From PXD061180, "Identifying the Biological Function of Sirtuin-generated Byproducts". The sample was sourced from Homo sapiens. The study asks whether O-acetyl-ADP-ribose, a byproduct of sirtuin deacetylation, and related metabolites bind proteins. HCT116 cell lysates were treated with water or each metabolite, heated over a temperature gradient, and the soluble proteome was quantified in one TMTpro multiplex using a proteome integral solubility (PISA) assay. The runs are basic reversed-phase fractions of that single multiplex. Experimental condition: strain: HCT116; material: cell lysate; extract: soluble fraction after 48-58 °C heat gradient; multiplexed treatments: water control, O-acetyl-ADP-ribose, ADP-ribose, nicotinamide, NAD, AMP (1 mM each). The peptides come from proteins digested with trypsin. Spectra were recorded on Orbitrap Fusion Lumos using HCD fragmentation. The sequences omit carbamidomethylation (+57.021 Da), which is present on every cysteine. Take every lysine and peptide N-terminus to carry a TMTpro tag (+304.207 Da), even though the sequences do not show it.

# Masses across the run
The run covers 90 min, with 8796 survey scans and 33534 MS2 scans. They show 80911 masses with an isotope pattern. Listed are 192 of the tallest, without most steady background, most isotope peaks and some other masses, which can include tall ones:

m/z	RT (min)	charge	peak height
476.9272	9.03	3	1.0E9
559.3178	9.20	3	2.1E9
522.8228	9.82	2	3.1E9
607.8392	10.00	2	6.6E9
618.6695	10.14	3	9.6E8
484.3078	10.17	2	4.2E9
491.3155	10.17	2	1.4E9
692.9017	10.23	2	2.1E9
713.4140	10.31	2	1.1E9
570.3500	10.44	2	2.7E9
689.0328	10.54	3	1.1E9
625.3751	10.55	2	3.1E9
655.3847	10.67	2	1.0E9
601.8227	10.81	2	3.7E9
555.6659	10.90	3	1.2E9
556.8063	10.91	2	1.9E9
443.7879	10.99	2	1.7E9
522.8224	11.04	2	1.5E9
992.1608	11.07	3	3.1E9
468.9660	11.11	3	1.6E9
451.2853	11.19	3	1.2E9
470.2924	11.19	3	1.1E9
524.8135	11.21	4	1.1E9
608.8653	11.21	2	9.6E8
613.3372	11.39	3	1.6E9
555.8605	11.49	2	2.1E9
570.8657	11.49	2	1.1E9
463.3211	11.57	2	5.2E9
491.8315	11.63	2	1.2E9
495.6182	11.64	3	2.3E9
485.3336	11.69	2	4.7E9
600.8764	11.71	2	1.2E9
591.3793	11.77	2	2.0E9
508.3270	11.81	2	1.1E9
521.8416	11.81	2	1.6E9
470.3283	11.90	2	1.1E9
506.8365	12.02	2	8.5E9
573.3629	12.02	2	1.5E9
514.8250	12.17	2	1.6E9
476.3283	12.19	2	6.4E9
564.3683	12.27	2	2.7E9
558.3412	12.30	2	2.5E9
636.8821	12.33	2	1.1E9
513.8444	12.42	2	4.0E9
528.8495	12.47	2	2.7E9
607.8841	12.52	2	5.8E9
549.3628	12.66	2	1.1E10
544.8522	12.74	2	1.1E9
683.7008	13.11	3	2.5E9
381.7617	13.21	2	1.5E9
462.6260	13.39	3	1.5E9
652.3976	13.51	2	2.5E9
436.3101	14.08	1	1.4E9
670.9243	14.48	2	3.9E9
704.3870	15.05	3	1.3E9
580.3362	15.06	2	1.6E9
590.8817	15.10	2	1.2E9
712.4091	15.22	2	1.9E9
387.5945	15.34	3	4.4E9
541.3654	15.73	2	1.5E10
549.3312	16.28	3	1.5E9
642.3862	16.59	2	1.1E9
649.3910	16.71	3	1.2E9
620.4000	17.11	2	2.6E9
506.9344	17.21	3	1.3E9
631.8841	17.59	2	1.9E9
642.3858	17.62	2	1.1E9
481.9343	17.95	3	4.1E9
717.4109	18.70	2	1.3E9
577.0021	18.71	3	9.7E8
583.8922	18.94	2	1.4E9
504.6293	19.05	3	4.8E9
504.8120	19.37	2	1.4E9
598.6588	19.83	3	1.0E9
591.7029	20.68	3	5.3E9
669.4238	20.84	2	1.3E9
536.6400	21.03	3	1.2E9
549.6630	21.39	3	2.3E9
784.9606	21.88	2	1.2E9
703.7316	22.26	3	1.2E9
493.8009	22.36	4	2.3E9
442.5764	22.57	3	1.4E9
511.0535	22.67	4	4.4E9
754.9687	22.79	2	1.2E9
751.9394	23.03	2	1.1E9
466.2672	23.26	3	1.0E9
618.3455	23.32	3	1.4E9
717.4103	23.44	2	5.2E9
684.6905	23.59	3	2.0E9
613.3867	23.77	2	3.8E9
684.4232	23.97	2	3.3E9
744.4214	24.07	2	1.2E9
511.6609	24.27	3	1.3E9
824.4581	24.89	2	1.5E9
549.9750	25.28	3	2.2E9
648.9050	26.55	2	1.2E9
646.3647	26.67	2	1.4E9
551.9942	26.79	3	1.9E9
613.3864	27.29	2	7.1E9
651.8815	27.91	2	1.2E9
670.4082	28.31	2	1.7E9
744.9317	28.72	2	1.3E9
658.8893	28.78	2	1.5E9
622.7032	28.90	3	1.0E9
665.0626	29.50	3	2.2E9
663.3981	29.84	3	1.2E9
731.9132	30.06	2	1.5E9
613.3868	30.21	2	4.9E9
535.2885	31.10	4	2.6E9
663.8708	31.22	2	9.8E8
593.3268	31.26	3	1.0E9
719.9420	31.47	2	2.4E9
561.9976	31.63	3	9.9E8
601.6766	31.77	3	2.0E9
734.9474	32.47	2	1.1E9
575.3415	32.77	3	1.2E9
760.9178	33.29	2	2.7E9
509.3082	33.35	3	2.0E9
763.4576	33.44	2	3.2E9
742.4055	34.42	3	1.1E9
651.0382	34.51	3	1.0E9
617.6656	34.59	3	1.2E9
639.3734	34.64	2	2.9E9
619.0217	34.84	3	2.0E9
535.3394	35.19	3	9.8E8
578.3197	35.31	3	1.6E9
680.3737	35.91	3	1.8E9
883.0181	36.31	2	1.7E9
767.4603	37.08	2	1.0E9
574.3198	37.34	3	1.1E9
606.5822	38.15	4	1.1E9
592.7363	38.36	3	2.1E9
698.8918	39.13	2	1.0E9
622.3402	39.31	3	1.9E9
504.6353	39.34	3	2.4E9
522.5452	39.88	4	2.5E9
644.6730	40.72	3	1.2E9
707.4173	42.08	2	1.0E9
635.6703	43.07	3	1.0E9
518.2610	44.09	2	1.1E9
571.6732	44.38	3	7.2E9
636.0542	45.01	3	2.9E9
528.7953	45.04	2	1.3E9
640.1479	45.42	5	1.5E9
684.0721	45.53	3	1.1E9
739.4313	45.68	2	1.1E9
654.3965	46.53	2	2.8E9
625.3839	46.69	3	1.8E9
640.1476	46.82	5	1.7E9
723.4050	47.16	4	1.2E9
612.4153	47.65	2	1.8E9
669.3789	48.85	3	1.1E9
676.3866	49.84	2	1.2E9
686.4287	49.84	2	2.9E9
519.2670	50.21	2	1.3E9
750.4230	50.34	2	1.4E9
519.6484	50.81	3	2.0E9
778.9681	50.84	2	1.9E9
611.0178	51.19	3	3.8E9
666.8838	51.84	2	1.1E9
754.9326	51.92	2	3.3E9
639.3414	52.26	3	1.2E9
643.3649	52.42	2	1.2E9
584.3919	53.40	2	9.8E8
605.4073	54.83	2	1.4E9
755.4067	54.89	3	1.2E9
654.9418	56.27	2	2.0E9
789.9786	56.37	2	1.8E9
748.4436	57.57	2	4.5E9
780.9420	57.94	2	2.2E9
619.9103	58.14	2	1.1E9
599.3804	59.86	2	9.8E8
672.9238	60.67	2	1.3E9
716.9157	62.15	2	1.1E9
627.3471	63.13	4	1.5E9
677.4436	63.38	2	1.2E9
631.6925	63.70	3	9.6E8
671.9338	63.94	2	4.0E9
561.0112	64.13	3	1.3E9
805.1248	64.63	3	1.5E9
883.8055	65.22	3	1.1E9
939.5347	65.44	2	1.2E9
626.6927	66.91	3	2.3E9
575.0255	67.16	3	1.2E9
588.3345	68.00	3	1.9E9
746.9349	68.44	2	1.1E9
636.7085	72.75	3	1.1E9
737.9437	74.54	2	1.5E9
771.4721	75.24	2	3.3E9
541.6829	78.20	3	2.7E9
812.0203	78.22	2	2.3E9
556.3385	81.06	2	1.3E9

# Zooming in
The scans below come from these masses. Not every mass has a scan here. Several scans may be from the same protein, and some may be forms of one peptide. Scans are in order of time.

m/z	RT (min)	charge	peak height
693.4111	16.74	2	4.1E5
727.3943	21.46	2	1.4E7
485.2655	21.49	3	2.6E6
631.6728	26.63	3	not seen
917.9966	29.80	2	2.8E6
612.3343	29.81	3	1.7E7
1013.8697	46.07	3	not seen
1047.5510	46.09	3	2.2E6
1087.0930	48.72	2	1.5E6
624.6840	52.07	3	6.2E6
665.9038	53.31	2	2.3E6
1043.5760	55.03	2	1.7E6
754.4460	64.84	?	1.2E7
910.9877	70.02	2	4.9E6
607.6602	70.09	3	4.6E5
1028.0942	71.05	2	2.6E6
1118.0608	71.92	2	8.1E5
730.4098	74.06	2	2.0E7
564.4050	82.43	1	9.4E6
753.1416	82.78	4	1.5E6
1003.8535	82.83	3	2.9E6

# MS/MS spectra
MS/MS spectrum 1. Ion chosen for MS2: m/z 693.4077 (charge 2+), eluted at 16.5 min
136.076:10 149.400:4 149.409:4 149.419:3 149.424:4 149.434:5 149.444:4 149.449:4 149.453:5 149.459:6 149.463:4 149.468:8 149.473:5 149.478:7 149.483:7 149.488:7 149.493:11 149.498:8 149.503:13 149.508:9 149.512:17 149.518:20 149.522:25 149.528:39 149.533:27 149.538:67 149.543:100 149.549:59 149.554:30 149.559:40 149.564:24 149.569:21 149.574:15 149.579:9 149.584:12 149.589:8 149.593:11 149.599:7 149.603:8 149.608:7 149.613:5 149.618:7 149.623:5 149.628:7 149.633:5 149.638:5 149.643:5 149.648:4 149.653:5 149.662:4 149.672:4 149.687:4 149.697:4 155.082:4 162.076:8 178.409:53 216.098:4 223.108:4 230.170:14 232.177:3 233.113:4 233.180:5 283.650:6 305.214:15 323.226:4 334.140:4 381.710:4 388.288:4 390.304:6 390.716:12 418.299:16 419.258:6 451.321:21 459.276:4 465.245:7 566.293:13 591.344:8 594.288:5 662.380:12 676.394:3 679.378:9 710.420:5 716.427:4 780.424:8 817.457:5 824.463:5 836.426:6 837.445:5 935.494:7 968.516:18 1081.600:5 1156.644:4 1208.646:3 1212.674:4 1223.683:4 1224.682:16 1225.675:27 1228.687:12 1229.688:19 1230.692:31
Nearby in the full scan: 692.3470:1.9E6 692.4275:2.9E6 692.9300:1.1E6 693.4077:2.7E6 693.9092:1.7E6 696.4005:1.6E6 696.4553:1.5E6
Interpretation: IGSNCVK (fairly confident, 90%)
Protein: Codanin-1 (CDAN1, Q8IWY9)
Fragment annotation:
- 451.32: y1
- 968.52: y6
- 418.30: b1
- 305.21: whole tag
- 935.49: b6
- 390.30: a1
- 836.43: b5
- 824.46: y4
- 710.42: y3
- 676.39: b4

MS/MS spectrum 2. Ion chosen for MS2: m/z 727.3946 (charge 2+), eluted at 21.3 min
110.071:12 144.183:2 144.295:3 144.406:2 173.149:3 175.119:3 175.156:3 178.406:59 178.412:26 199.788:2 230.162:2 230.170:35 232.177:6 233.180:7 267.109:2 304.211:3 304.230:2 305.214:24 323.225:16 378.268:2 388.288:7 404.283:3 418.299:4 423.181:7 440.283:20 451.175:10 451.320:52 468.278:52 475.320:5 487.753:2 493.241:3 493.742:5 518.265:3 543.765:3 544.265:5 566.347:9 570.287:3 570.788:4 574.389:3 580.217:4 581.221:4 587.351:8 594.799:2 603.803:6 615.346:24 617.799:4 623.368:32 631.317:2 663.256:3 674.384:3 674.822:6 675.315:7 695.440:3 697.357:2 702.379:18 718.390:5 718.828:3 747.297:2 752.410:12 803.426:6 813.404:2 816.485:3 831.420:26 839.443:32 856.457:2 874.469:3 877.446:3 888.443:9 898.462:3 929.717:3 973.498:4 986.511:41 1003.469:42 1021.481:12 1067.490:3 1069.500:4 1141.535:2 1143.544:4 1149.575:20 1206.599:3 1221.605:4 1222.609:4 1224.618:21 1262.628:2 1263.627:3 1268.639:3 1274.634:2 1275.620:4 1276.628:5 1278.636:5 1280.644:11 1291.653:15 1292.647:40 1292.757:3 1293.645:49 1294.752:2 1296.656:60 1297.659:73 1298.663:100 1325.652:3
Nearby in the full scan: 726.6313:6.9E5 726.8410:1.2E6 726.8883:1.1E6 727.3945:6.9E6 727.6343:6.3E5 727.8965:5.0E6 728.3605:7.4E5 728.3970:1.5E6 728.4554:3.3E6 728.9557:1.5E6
Interpretation: YFSEGDK (confident, 99%)
Protein: Inosine-5'-monophosphate dehydrogenase 1 (IMPDH1, P20839)
Fragment annotation:
- 451.32: y1
- 468.28: b1
- 1003.47: b6
- 986.51: y6
- 623.37: y3
- 839.44: y5
- 831.42: b4
- 615.35: b2
- 305.21: whole tag
- 440.28: a1
- 702.38: b3
- 752.41: y4
- 566.35: y2
- 888.44: b5
- 587.35: a2
- 803.43: a4
- 718.39: parent-H2O^2+
- 674.38: a3
- 813.40: b4-H2O

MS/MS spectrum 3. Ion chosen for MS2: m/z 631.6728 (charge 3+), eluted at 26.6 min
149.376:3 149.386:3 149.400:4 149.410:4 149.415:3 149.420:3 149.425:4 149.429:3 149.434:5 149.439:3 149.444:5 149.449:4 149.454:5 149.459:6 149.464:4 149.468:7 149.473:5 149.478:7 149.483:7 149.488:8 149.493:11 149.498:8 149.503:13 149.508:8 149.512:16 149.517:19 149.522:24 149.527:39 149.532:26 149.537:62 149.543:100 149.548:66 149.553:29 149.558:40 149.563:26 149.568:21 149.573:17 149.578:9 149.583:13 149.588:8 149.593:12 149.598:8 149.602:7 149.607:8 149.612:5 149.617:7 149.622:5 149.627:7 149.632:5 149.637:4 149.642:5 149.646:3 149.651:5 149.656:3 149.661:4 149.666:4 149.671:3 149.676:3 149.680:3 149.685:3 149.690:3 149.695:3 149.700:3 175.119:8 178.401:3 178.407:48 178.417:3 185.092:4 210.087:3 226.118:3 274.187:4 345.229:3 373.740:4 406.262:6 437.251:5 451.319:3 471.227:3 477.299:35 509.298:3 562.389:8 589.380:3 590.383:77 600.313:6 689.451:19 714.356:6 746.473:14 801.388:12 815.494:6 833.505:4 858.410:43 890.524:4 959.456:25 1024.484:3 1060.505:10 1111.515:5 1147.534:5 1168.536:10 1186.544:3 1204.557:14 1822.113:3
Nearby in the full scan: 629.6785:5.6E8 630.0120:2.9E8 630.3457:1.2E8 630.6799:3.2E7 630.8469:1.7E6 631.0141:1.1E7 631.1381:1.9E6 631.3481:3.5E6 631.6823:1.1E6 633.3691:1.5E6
Interpretation: TAIVGSTTGSNYYVR (confident, 99%)
Protein: 26S proteasome regulatory subunit 6B (PSMC4, P43686)
Fragment annotation:
- 590.38: b3
- 858.41: y7
- 477.30: b2
- 959.46: y8
- 689.45: b4
- 1204.56: y11
- 746.47: b5
- 801.39: y6
- 1060.51: y9
- 562.39: a3
- 175.12: y1
- 714.36: y5
- 815.49: b6-H2O
- 406.26: b1
- 600.31: y4
- 1147.53: y10
- 437.25: y3
- 833.51: b6
- 274.19: y2
- 1186.54: y11-H2O
- 471.23: y8-H2O^2+

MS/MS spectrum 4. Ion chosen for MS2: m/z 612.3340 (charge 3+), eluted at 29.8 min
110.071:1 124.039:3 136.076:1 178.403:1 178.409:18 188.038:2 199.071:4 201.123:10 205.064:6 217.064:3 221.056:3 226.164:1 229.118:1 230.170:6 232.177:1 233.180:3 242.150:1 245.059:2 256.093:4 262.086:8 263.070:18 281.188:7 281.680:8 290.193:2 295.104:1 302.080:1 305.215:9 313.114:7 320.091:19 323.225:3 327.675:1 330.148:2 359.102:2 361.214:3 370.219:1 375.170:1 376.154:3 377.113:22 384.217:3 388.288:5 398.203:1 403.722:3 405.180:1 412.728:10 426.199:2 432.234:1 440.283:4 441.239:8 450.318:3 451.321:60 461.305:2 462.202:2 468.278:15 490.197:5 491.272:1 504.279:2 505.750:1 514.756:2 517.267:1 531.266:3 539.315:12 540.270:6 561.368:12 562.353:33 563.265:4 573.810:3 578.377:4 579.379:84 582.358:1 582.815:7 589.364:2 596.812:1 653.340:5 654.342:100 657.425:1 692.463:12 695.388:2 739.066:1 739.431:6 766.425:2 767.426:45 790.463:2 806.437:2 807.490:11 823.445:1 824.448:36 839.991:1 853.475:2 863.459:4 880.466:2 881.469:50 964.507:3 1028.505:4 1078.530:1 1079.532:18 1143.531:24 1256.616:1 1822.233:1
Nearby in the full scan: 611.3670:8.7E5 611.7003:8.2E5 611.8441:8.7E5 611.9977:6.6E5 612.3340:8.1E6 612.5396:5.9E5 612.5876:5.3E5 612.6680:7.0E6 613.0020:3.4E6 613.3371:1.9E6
Interpretation: YADIGGM(ox)DIQK (confident, 99%)
Protein: 26S proteasome regulatory subunit 6B (PSMC4, P43686)
Fragment annotation:
- 654.34: b3
- 579.38: y2
- 451.32: y1
- 881.47: b6
- 767.43: b4
- 824.45: b5
- 562.35: y2-NH3
- 1143.53: b8
- 377.11: internal-GGM(ox)D
- 320.09: internal-GM(ox)D
- 1079.53: b8-CH4SO
- 263.07: internal-M(ox)D
- 468.28: b1
- 561.37: y2-H2O
- 692.46: y3
- 539.32: b2
- 807.49: y4
- 201.12: internal-DI-CO
- 305.22: whole tag
- 281.68: y2-NH3^2+
- 262.09: internal-GGM(ox)
- 582.82: y8-NH3^2+
- 739.43: a4
- 205.06: internal-GM(ox)
- 1028.51: b7
- 440.28: a1
- 863.46: b6-H2O
- 376.15: internal-M(ox)DI
- 964.51: b7-CH4SO
- 290.19: y2^2+
- 790.46: y4-NH3
- 806.44: b5-H2O
- 853.48: a6
- 226.16: y1^2+
- 1256.62: b9
- 229.12: internal-DI
- 136.08: immonium Y
- 242.15: internal-IQ
- 375.17: internal-IGGM(ox)

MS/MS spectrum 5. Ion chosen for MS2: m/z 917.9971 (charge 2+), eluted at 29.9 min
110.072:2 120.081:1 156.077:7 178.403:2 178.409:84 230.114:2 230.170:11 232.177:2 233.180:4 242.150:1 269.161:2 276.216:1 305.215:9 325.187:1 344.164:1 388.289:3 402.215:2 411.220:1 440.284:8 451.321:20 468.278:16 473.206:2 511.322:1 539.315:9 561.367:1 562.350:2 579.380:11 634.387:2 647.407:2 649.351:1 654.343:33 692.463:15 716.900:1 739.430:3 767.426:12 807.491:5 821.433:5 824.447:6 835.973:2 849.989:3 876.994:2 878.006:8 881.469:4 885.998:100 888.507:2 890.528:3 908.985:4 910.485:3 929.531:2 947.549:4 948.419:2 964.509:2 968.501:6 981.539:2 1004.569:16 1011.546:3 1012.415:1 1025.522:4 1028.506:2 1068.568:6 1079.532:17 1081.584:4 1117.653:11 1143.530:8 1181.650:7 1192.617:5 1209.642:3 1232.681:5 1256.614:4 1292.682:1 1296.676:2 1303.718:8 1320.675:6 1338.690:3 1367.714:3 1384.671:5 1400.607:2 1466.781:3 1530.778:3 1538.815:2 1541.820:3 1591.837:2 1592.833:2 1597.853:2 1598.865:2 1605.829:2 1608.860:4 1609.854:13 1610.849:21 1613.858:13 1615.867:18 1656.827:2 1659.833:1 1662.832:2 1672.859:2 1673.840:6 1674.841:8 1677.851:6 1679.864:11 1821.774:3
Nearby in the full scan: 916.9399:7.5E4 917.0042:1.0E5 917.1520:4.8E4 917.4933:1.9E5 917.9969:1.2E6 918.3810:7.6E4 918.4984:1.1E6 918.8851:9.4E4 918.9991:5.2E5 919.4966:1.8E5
Same neutral mass as scan 4, at another charge and at about the same time. The peaks in common include that scan's b6, b7, b8, b9, y1, y2, y3 and y4.
Interpretation: YADIGGM(ox)DIQK (confident, 99%)
Protein: 26S proteasome regulatory subunit 6B (PSMC4, P43686)
Fragment annotation:
- 886.00: parent-CH4SO^2+
- 654.34: b3
- 451.32: y1
- 1079.53: b8-CH4SO
- 468.28: b1
- 1004.57: y7-CH4SO
- 692.46: y3
- 767.43: b4
- 1117.65: y8-CH4SO
- 579.38: y2
- 305.22: whole tag
- 539.32: b2
- 440.28: a1
- 1303.72: y10-CH4SO
- 1143.53: b8
- 1181.65: y8
- 1320.68: b10-CH4SO
- 824.45: b5
- 1068.57: y7
- 1232.68: y9-CH4SO
- 1192.62: b9-CH4SO
- 1384.67: b10
- 807.49: y4
- 881.47: b6
- 947.55: y6-CH4SO
- 908.99: parent-H2O^2+
- 1256.61: b9
- 1367.71: y10
- 1011.55: y6
- 890.53: y5-CH4SO
- 739.43: a4
- 964.51: b7-CH4SO
- 562.35: y2-NH3
- 1296.68: y9
- 1028.51: b7
- 561.37: y2-H2O
- 511.32: a2

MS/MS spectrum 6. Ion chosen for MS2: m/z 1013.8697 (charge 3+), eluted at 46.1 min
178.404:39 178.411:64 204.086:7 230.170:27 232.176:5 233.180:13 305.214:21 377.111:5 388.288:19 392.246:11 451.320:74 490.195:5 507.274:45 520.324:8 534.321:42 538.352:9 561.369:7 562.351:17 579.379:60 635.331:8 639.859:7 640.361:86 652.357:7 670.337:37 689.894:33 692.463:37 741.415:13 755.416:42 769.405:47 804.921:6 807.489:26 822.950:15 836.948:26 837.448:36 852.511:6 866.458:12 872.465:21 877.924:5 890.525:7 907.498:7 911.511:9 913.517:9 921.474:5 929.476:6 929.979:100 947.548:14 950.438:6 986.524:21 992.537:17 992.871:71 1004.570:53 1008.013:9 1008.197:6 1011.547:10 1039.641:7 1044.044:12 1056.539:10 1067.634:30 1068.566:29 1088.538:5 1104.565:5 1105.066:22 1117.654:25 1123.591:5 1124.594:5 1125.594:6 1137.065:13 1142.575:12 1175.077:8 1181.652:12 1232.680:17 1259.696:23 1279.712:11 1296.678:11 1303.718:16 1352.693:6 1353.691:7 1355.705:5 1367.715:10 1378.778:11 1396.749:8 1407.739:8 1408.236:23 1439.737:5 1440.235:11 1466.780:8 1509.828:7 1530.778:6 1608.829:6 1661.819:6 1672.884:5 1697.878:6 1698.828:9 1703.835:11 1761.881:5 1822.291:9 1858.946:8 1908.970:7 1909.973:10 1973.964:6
Relative to scan 4, the neutral mass is about 1204.61 Da heavier. Shared peaks include scan 4's y1, y2, y3 and y4. Moved by the same mass: that scan's b1 to 1672.88 (b9 here), b3 to 1858.95 (b11 here).
Interpretation: SDQKPDVMYADIGGM(ox)DIQK (confident, 99%)
Protein: 26S proteasome regulatory subunit 6B (PSMC4, P43686)
Fragment annotation:
- 929.98: b11^2+
- 640.36: b6^2+
- 451.32: y1
- 579.38: y2
- 1004.57: y7-CH4SO
- 507.27: b2
- 755.42: b8^2+
- 534.32: b4^2+
- 692.46: y3
- 837.45: b9^2+ 13C
- 689.89: b7^2+
- 1067.63: b4
- 1068.57: y7
- 807.49: y4
- 836.95: b9^2+
- 1117.65: y8-CH4SO
- 305.21: whole tag
- 986.52: b12^2+
- 872.47: b10^2+
- 1232.68: y9-CH4SO
- 992.54: parent-CH4SO^3+
- 562.35: y2-NH3
- 1303.72: y10-CH4SO
- 947.55: y6-CH4SO
- 1181.65: y8
- 1378.78: b7
- 392.25: b1
- 1296.68: y9
- 1279.71: b6
- 1909.97: y15-CH4SO 13C
- 1367.72: y10
- 1011.55: y6
- 635.33: b3
- 1466.78: y11-CH4SO
- 1858.95: b11
- 1908.97: y15-CH4SO
- 1039.64: a4
- 890.53: y5-CH4SO
- 1509.83: b8
- 561.37: y2-H2O
- 1530.78: y11
- 1008.20: parent-NH3^3+
- 1661.82: y12
- 921.47: b11-NH3^2+
- 377.11: internal-GGM(ox)D
- 1672.88: b9

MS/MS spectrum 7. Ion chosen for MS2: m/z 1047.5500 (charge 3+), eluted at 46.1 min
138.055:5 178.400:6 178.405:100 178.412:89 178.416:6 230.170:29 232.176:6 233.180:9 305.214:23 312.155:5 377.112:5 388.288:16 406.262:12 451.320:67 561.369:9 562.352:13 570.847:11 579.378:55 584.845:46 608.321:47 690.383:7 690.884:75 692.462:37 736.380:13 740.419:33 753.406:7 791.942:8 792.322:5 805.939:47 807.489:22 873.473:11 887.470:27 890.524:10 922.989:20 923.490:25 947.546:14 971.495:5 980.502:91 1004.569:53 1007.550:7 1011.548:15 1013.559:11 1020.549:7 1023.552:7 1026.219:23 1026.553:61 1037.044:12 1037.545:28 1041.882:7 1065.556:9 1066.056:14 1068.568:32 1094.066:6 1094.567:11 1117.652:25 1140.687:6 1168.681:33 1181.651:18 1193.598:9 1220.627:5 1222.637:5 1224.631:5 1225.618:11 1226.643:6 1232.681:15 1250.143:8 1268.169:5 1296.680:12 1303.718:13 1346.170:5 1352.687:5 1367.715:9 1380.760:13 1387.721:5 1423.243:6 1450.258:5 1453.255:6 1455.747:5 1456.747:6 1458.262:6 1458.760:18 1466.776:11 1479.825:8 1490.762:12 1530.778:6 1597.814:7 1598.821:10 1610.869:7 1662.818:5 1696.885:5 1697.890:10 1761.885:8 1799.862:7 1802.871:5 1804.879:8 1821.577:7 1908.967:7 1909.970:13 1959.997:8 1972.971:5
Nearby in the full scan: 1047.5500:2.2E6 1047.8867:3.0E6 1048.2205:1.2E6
Against scan 6, this peptide measures about 101.04 Da heavier. Shared peaks include scan 6's y3, y4, y6, y7, y8, y9, y10 and y11. Moved by the same mass, divided by the ion's charge: scan 6's b2 to 608.32 (b3 here), b3 to 736.38 (b4 here), b4 to 1168.68 (b5 here), b4^2+ to 584.85 (b5^2+ here), b6 to 1380.76 (b7 here).
Interpretation: TSDQKPDVMYADIGGM(ox)DIQK (confident, 99%)
Protein: 26S proteasome regulatory subunit 6B (PSMC4, P43686)
Fragment annotation:
- 980.50: b12^2+
- 690.88: b7^2+
- 451.32: y1
- 1026.55: parent-CH4SO^3+ 13C
- 579.38: y2
- 1004.57: y7-CH4SO
- 608.32: b3
- 805.94: b9^2+
- 584.85: b5^2+
- 692.46: y3
- 740.42: b8^2+
- 1168.68: b5
- 1068.57: y7
- 1037.55: b13^2+ 13C
- 887.47: b10^2+
- 1117.65: y8-CH4SO
- 923.49: b11^2+ 13C
- 305.21: whole tag
- 1026.22: parent-CH4SO^3+
- 807.49: y4
- 922.99: b11^2+
- 1181.65: y8
- 1232.68: y9-CH4SO
- 1011.55: y6
- 1066.06: b14^2+ 13C
- 947.55: y6-CH4SO
- 1909.97: y15-CH4SO 13C
- 1303.72: y10-CH4SO
- 1380.76: b7
- 736.38: b4
- 562.35: y2-NH3
- 406.26: b1
- 1037.04: b13^2+
- 1296.68: y9
- 1466.78: y11-CH4SO
- 1094.57: b15^2+ 13C
- 1598.82: y12-CH4SO 13C
- 890.52: y5-CH4SO
- 1697.89: y13-CH4SO 13C
- 1065.56: b14^2+
- 561.37: y2-H2O
- 1367.72: y10
- 1479.83: b8
- 1960.00: b12
- 1597.81: y12-CH4SO
- 1041.88: parent-NH3^3+
- 1908.97: y15-CH4SO
- 1610.87: b9
- 1140.69: a5
- 1530.78: y11
- 1094.07: b15^2+
- 1972.97: y15
- 1696.89: y13-CH4SO
- 312.16: internal-PDV
- 971.50: b12-H2O^2+
- 377.11: internal-GGM(ox)D

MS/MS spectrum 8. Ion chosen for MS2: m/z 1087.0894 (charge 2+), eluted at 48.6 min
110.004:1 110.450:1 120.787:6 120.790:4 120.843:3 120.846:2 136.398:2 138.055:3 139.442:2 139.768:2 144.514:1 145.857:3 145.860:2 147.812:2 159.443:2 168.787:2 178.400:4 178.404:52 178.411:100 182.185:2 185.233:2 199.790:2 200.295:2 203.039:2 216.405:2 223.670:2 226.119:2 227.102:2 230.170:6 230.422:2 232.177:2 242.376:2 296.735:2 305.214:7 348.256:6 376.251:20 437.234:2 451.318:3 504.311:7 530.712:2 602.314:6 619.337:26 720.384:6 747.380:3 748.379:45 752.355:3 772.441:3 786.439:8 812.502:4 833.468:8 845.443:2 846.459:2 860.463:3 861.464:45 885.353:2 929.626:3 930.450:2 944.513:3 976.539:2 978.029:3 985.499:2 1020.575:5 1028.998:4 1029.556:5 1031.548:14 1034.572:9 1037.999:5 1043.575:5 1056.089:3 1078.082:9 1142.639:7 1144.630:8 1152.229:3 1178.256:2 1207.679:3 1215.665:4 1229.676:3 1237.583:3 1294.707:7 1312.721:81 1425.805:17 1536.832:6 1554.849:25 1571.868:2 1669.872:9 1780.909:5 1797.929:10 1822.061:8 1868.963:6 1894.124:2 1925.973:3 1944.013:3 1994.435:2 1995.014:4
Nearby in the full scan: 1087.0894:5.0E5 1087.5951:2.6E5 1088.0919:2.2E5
Interpretation: AQDEIPALSVSRPQTGLS (confident, 99%)
Protein: 26S proteasome regulatory subunit 6B (PSMC4, P43686)
Fragment annotation:
- 1312.72: y13
- 748.38: b4
- 861.46: b5
- 619.34: b3
- 1554.85: y15
- 376.25: b1
- 1425.81: y14
- 1031.55: y10
- 1797.93: y17
- 1034.57: b17^2+
- 1078.08: parent-H2O^2+
- 1669.87: y16
- 786.44: b12^2+
- 833.47: a5
- 1144.63: y11
- 1142.64: b8
- 504.31: b2
- 305.21: whole tag
- 1294.71: y13-H2O
- 720.38: a4
- 348.26: a1
- 1536.83: y15-H2O
- 602.31: y6
- 1029.56: b7
- 1780.91: y17-NH3
- 1215.67: y12
- 978.03: b16^2+
- 1229.68: b9
- 944.51: y9
- 845.44: y8
- 1571.87: b12
- 226.12: internal-PQ

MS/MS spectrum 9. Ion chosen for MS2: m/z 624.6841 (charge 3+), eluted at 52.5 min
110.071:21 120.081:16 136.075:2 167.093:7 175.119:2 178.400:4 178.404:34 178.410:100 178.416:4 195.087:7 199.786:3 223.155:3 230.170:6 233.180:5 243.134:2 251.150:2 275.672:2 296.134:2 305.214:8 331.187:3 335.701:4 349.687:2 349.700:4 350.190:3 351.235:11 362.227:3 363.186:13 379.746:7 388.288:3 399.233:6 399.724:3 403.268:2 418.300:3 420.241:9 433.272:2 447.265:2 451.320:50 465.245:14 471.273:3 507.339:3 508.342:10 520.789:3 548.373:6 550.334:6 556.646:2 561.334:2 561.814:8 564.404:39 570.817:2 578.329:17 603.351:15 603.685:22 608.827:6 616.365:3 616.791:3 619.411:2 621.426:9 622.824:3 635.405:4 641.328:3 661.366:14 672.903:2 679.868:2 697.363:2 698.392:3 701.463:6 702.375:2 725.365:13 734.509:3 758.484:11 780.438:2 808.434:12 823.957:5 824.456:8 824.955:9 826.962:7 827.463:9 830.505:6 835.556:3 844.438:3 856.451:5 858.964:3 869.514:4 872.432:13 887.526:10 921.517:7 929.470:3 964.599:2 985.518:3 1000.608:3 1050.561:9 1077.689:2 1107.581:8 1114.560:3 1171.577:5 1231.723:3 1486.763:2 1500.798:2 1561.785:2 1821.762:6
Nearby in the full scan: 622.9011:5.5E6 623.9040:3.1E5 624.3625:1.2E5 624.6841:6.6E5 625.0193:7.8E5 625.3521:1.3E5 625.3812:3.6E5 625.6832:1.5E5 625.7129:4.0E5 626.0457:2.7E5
Interpretation: CIM(ox)FLEGHLK (confident, 99%)
Protein: U4/U6 small nuclear ribonucleoprotein Prp4 (PRPF4, O43172)
Fragment annotation:
- 451.32: y1
- 564.40: y2
- 603.69: parent-CH4SO^3+ 13C
- 110.07: immonium H
- 578.33: b2
- 120.08: immonium F
- 603.35: parent-CH4SO^3+
- 465.25: b1
- 661.37: b3-CH4SO
- 872.43: b4
- 725.37: b3
- 808.43: b4-CH4SO
- 758.48: y4
- 351.24: y3^2+
- 887.53: y5
- 1050.56: b6-CH4SO
- 1107.58: b7-CH4SO
- 305.21: whole tag
- 921.52: b5-CH4SO
- 379.75: y4^2+
- 701.46: y3
- 550.33: a2
- 1171.58: b7
- 869.51: y5-H2O
- 1114.56: b6
- 1000.61: y6
- 844.44: a4
- 985.52: b5
- 697.36: a3

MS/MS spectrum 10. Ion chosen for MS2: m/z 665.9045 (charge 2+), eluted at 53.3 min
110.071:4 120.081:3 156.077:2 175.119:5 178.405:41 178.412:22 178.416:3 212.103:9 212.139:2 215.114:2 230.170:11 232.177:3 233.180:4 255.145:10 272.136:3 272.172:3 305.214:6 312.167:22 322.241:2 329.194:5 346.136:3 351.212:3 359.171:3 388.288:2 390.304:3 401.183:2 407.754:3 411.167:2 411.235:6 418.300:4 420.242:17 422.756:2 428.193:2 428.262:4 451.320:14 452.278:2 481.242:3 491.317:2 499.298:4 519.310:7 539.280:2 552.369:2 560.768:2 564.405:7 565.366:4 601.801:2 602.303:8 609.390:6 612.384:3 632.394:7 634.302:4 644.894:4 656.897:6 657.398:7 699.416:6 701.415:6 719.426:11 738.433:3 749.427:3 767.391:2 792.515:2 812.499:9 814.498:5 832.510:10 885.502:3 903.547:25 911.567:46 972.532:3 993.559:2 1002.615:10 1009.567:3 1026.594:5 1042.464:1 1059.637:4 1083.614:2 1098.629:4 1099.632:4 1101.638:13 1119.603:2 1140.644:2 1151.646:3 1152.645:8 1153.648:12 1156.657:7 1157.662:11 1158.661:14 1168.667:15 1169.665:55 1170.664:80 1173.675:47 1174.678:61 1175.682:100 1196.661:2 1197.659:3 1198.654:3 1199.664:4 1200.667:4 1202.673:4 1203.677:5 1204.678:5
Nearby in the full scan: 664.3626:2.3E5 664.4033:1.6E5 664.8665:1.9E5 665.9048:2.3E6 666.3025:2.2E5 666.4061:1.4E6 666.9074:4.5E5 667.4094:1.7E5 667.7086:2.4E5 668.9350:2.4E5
Interpretation: DVLSLAVGPR (confident, 99%)
Protein: Codanin-1 (CDAN1, Q8IWY9)
Fragment annotation:
- 911.57: y9
- 903.55: b6
- 312.17: y3-NH3
- 420.24: b1
- 719.43: b4
- 832.51: b5
- 255.15: y2-NH3
- 1002.62: b7
- 812.50: y8
- 519.31: b2
- 632.39: b3
- 657.40: parent-NH3^2+
- 701.42: b4-H2O
- 699.42: y7
- 305.21: whole tag
- 656.90: parent-H2O^2+
- 411.24: y4-NH3
- 329.19: y3
- 175.12: y1
- 814.50: b5-H2O
- 499.30: y5
- 1059.64: b8
- 428.26: y4
- 612.38: y6
- 272.17: y2
- 491.32: a2

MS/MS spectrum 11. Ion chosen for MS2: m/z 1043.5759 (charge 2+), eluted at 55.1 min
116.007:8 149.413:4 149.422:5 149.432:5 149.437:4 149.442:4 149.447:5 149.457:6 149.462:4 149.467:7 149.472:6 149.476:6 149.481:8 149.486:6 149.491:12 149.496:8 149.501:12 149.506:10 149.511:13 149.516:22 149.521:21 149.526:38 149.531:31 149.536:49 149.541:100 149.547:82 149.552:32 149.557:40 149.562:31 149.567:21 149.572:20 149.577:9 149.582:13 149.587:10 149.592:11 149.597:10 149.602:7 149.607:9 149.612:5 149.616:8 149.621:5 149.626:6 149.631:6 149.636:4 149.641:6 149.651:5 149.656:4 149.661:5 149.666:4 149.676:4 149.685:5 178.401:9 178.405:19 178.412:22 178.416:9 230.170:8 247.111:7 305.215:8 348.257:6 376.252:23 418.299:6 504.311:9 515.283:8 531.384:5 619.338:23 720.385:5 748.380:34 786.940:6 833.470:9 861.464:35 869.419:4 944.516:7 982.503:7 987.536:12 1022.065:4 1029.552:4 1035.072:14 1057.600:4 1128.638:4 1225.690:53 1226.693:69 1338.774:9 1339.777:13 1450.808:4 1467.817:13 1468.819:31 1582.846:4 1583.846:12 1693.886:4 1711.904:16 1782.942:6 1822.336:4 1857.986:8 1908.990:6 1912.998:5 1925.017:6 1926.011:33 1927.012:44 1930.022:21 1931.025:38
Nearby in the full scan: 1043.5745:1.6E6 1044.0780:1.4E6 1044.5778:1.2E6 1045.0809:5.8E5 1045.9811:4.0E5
Compared with scan 8, this peptide measures about 87.03 Da lighter. Shared peaks include scan 8's b1, b2, b3, b4, b5 and b7. Moved by the same mass: that scan's y6 to 515.28 (y5 here), y10 to 944.52 (y9 here), y11 to 1057.60 (y10 here), y12 to 1128.64 (y11 here), y13 to 1225.69 (y12 here).
Interpretation: AQDEIPALSVSRPQTGL (confident, 99%)
Protein: 26S proteasome regulatory subunit 6B (PSMC4, P43686)
Fragment annotation:
- 1226.69: y12 13C
- 1225.69: y12
- 861.46: b5
- 748.38: b4
- 619.34: b3
- 376.25: b1
- 1035.07: parent-NH3^2+
- 1339.78: y13 13C
- 1467.82: y14
- 1338.77: y13
- 504.31: b2
- 833.47: a5
- 515.28: y5
- 305.22: whole tag
- 944.52: y9
- 348.26: a1
- 720.39: a4
- 1582.85: y15
- 1057.60: y10
- 1693.89: y16-NH3
- 1128.64: y11
- 1029.55: b7

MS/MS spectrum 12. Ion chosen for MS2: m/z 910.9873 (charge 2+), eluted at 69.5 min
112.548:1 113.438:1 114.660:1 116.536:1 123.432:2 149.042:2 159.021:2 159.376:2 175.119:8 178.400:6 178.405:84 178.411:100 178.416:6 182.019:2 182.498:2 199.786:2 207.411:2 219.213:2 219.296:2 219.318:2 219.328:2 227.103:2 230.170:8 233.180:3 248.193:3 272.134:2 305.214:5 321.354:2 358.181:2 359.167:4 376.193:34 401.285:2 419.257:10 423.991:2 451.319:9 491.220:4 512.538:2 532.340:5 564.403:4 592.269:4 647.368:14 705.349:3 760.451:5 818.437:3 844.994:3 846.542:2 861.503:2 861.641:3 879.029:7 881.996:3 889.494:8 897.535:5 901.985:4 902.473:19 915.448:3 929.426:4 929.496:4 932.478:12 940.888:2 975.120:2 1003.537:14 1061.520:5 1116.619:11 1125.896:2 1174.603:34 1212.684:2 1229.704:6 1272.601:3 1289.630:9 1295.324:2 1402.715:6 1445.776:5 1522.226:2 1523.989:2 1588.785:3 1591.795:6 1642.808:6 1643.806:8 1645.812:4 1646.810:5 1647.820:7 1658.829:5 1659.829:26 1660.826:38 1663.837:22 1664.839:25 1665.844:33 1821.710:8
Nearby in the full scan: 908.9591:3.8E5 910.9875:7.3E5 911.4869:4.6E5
Interpretation: NLDLENLITDSNR (confident, 99%)
Protein: Coatomer subunit gamma-2 (COPG2, Q9UBF2)
Fragment annotation:
- 1174.60: y10
- 376.19: y3
- 902.47: parent-NH3^2+
- 1003.54: b6
- 647.37: b3
- 932.48: y8
- 1116.62: b7
- 419.26: b1
- 1289.63: y11
- 175.12: y1
- 889.49: b5
- 1229.70: b8
- 1402.72: y12
- 1061.52: y9
- 1445.78: b10
- 532.34: b2
- 305.21: whole tag
- 760.45: b4
- 901.99: parent-H2O^2+
- 592.27: y5
- 491.22: y4
- 359.17: y3-NH3
- 915.45: y8-NH3
- 705.35: y6
- 818.44: y7
- 1272.60: y11-NH3
- 1212.68: b8-NH3
- 272.13: y2-NH3
- 358.18: y3-H2O
- 861.50: a5

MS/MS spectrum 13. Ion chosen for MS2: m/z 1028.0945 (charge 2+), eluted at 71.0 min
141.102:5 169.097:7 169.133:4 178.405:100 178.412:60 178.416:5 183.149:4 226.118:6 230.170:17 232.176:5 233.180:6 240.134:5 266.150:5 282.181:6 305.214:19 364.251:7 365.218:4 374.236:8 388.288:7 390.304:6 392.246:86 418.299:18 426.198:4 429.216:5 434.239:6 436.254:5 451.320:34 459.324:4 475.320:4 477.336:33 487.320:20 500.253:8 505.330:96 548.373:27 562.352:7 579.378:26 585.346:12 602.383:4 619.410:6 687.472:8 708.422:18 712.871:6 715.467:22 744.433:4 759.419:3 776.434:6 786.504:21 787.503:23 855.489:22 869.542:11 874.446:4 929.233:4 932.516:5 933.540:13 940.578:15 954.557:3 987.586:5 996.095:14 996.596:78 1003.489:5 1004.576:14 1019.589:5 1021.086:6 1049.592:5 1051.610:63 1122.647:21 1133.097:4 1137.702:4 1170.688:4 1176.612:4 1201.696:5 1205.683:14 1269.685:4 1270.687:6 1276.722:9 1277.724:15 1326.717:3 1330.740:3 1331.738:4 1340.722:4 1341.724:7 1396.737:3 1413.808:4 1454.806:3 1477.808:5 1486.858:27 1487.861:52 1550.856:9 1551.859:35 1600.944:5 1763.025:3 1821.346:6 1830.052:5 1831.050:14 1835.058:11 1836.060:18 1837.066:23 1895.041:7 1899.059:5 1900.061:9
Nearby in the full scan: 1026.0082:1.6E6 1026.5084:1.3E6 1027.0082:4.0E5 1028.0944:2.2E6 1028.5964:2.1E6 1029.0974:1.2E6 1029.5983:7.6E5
Interpretation: SIPLAM(ox)APVFEQK (confident, 99%)
Protein: Coatomer subunit gamma-2 (COPG2, Q9UBF2)
Fragment annotation:
- 505.33: b2
- 392.25: b1
- 1051.61: y6
- 451.32: y1
- 477.34: a2
- 1486.86: y11-CH4SO
- 579.38: y2
- 715.47: b4
- 855.49: y4
- 1122.65: y7
- 786.50: b5
- 487.32: b2-H2O
- 305.21: whole tag
- 708.42: y3
- 940.58: b7-CH4SO
- 996.10: parent-CH4SO^2+
- 1004.58: b7
- 1205.68: y8-CH4SO
- 933.54: b6
- 869.54: b6-CH4SO
- 1550.86: y11
- 1276.72: y9-CH4SO
- 500.25: internal-PLAM(ox)A
- 687.47: a4
- 364.25: a1
- 1341.72: y9 13C
- 562.35: y2-NH3
- 282.18: internal-PLA
- 1270.69: y8 13C
- 429.22: internal-PLAM(ox)
- 1019.59: parent-NH3^2+
- 1340.72: y9
- 1269.69: y8
- 602.38: b3
- 954.56: y5

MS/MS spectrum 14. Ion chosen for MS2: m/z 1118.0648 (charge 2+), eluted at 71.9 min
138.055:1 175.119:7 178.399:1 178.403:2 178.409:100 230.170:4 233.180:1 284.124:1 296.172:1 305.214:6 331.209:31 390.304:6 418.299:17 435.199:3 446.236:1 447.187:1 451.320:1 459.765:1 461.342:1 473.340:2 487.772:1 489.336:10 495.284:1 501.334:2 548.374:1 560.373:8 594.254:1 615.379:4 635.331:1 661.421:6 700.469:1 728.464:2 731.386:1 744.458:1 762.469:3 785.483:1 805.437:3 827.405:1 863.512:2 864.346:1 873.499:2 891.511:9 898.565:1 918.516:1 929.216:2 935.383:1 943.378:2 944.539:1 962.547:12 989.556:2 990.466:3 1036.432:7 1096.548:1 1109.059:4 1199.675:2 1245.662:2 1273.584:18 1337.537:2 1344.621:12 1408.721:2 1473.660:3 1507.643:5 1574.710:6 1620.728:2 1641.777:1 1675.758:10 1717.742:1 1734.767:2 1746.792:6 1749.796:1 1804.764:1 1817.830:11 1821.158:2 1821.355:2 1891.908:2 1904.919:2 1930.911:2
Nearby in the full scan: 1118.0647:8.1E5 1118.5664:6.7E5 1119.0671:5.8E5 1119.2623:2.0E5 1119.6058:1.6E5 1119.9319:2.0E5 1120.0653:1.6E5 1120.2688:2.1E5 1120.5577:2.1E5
Interpretation: LAATTEAPGEYFFSDGVR (confident, 99%)
Protein: Inosine-5'-monophosphate dehydrogenase 1 (IMPDH1, P20839)
Fragment annotation:
- 331.21: y3
- 1273.58: y11
- 418.30: b1
- 962.55: b7
- 1344.62: y12
- 1817.83: y17
- 489.34: b2
- 1675.76: y15
- 891.51: b6
- 560.37: b3
- 175.12: y1
- 305.21: whole tag
- 1574.71: y14
- 661.42: b4
- 1746.79: y16
- 390.30: a1
- 1109.06: parent-H2O^2+
- 1473.66: y13
- 990.47: y8
- 762.47: b5
- 1904.92: b15
- 1408.72: b11
- 863.51: a6
- 1245.66: b10
- 873.50: b6-H2O
- 827.41: y7
- 744.46: b5-H2O
- 284.12: internal-PGE
- 594.25: internal-PGEYF
- 446.24: y4
- 447.19: internal-PGEY
- 461.34: a2
- 944.54: b7-H2O

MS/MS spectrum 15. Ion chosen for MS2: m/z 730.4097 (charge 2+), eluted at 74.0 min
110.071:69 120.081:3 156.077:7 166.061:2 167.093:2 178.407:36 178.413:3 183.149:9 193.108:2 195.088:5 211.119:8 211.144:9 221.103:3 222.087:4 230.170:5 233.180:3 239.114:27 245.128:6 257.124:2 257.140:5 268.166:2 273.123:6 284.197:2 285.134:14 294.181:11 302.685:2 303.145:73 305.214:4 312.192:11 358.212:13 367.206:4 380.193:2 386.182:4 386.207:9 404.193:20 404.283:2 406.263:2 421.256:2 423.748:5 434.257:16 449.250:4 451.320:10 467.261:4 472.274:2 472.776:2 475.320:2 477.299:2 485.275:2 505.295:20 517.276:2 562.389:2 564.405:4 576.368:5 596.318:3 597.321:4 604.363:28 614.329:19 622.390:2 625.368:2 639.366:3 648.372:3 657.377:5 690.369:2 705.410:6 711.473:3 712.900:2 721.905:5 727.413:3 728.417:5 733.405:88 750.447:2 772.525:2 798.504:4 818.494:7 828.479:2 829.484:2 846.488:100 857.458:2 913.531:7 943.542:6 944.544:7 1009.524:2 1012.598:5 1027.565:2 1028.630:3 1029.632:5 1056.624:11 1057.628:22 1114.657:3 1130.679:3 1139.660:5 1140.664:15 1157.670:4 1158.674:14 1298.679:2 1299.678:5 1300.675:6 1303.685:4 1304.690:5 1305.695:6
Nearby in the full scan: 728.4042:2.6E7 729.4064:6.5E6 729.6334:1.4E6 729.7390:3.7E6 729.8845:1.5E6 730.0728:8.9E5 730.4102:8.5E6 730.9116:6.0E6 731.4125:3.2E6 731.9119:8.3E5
Interpretation: EAVELPLTHF (confident, 99%)
Protein: 26S proteasome regulatory subunit 6B (PSMC4, P43686)
Fragment annotation:
- 846.49: b5
- 733.41: b4
- 303.15: y2
- 110.07: immonium H
- 604.36: b3
- 239.11: internal-TH
- 404.19: y3
- 505.30: b2
- 614.33: y5
- 434.26: b1
- 285.13: y2-H2O
- 294.18: internal-PLT-H2O
- 1056.62: b7
- 312.19: internal-PLT
- 211.14: internal-LP
- 183.15: internal-LP-CO
- 211.12: internal-TH-CO
- 818.49: a5
- 944.54: b6 13C
- 705.41: a4
- 943.54: b6
- 576.37: a3
- 1139.66: b8-H2O
- 1157.67: b8
- 449.25: internal-PLTH
- 386.18: y3-H2O
- 305.21: whole tag
- 596.32: y5-H2O
- 221.10: internal-TH-H2O
- 1028.63: a7
- 120.08: immonium F
- 727.41: y6
- 406.26: a1
- 517.28: y4
- 828.48: b5-H2O
- 477.30: a2

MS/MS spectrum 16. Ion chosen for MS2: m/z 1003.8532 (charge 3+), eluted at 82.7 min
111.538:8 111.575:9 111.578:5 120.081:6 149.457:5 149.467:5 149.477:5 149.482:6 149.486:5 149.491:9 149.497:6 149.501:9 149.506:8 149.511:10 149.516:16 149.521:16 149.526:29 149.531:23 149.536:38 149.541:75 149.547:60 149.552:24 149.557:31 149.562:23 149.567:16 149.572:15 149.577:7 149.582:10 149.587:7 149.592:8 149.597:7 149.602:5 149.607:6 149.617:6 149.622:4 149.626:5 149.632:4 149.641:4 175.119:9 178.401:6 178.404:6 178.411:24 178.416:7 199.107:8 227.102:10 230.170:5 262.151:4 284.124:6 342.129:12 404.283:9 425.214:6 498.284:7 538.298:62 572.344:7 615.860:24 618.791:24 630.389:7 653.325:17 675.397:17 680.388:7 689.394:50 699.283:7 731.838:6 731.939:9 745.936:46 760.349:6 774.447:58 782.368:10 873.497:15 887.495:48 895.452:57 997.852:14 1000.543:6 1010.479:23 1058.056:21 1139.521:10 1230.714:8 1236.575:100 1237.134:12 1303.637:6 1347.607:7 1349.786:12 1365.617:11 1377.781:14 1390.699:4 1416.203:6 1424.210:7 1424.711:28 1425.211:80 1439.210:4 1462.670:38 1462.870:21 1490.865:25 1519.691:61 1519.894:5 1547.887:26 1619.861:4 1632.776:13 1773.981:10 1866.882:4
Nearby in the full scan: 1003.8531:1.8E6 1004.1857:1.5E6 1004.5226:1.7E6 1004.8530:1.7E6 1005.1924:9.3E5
Interpretation: VSRPQTGLSFLGPEPEDLEDLYSR (confident, 99%)
Protein: 26S proteasome regulatory subunit 6B (PSMC4, P43686)
Fragment annotation:
- 1236.58: y10
- 538.30: y4
- 1519.69: y13
- 774.45: b12^2+
- 895.45: y7
- 689.39: b10^2+
- 887.50: b14^2+
- 745.94: b11^2+
- 1462.67: y12
- 1547.89: b12
- 1490.87: b11
- 618.79: y10^2+
- 615.86: b9^2+
- 1010.48: y8
- 1058.06: b17^2+
- 1462.87: a11
- 653.33: y5
- 997.85: parent-H2O^3+
- 1377.78: b10
- 1632.78: y14
- 342.13: internal-PED
- 1349.79: a10
- 1365.62: y11
- 782.37: y6
- 227.10: internal-PE
- 1773.98: b14
- 1139.52: y9
- 175.12: y1
- 404.28: b1
- 199.11: internal-PE-CO
- 1230.71: b9
- 572.34: b8^2+
- 699.28: internal-PEDLED
- 680.39: b10-H2O^2+
- 630.39: b3-NH3
- 1347.61: y11-H2O
- 731.84: y12^2+
- 760.35: y13^2+
- 425.21: y3
- 284.12: internal-GPE
- 1000.54: b16^2+
- 1303.64: y23^2+
- 120.08: immonium F
- 1519.89: a12
- 1866.88: y16
- 262.15: y2

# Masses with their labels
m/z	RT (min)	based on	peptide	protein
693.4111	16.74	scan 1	IGSNCVK	CDAN1
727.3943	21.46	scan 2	YFSEGDK	IMPDH1
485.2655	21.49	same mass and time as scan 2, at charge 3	YFSEGDK	IMPDH1
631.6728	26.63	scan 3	TAIVGSTTGSNYYVR	PSMC4
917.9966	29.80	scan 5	YADIGGM(ox)DIQK	PSMC4
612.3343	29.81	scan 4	YADIGGM(ox)DIQK	PSMC4
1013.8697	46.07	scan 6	SDQKPDVMYADIGGM(ox)DIQK	PSMC4
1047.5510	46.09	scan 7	TSDQKPDVMYADIGGM(ox)DIQK	PSMC4
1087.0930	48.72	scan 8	AQDEIPALSVSRPQTGLS	PSMC4
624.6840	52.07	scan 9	CIM(ox)FLEGHLK	PRPF4
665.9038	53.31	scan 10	DVLSLAVGPR	CDAN1
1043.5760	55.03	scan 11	AQDEIPALSVSRPQTGL	PSMC4
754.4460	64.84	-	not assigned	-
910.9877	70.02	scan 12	NLDLENLITDSNR	COPG2
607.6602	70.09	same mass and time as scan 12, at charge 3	NLDLENLITDSNR	COPG2
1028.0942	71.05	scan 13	SIPLAM(ox)APVFEQK	COPG2
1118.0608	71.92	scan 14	LAATTEAPGEYFFSDGVR	IMPDH1
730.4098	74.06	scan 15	EAVELPLTHF	PSMC4
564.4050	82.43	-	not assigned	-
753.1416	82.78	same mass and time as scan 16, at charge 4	VSRPQTGLSFLGPEPEDLEDLYSR	PSMC4
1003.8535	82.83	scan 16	VSRPQTGLSFLGPEPEDLEDLYSR	PSMC4

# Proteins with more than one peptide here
- Scans 1 and 10: 2 peptides of Codanin-1 (CDAN1, Q8IWY9). These scans cover residues 873-879 and 1033-1042 of its 1227 residues.
- Scans 2 and 14: 2 peptides of Inosine-5'-monophosphate dehydrogenase 1 (IMPDH1, P20839). These scans cover residues 390-407 and 430-436 of its 514 residues.
- Scans 3, 4, 5, 6, 7, 8, 11, 15 and 16: 8 peptides of 26S proteasome regulatory subunit 6B (PSMC4, P43686). These scans cover residues 11-43, 100-114, 155-174 and 179-188 of its 418 residues.
- Scans 12 and 13: 2 peptides of Coatomer subunit gamma-2 (COPG2, Q9UBF2). These scans cover residues 326-338 and 578-590 of its 871 residues.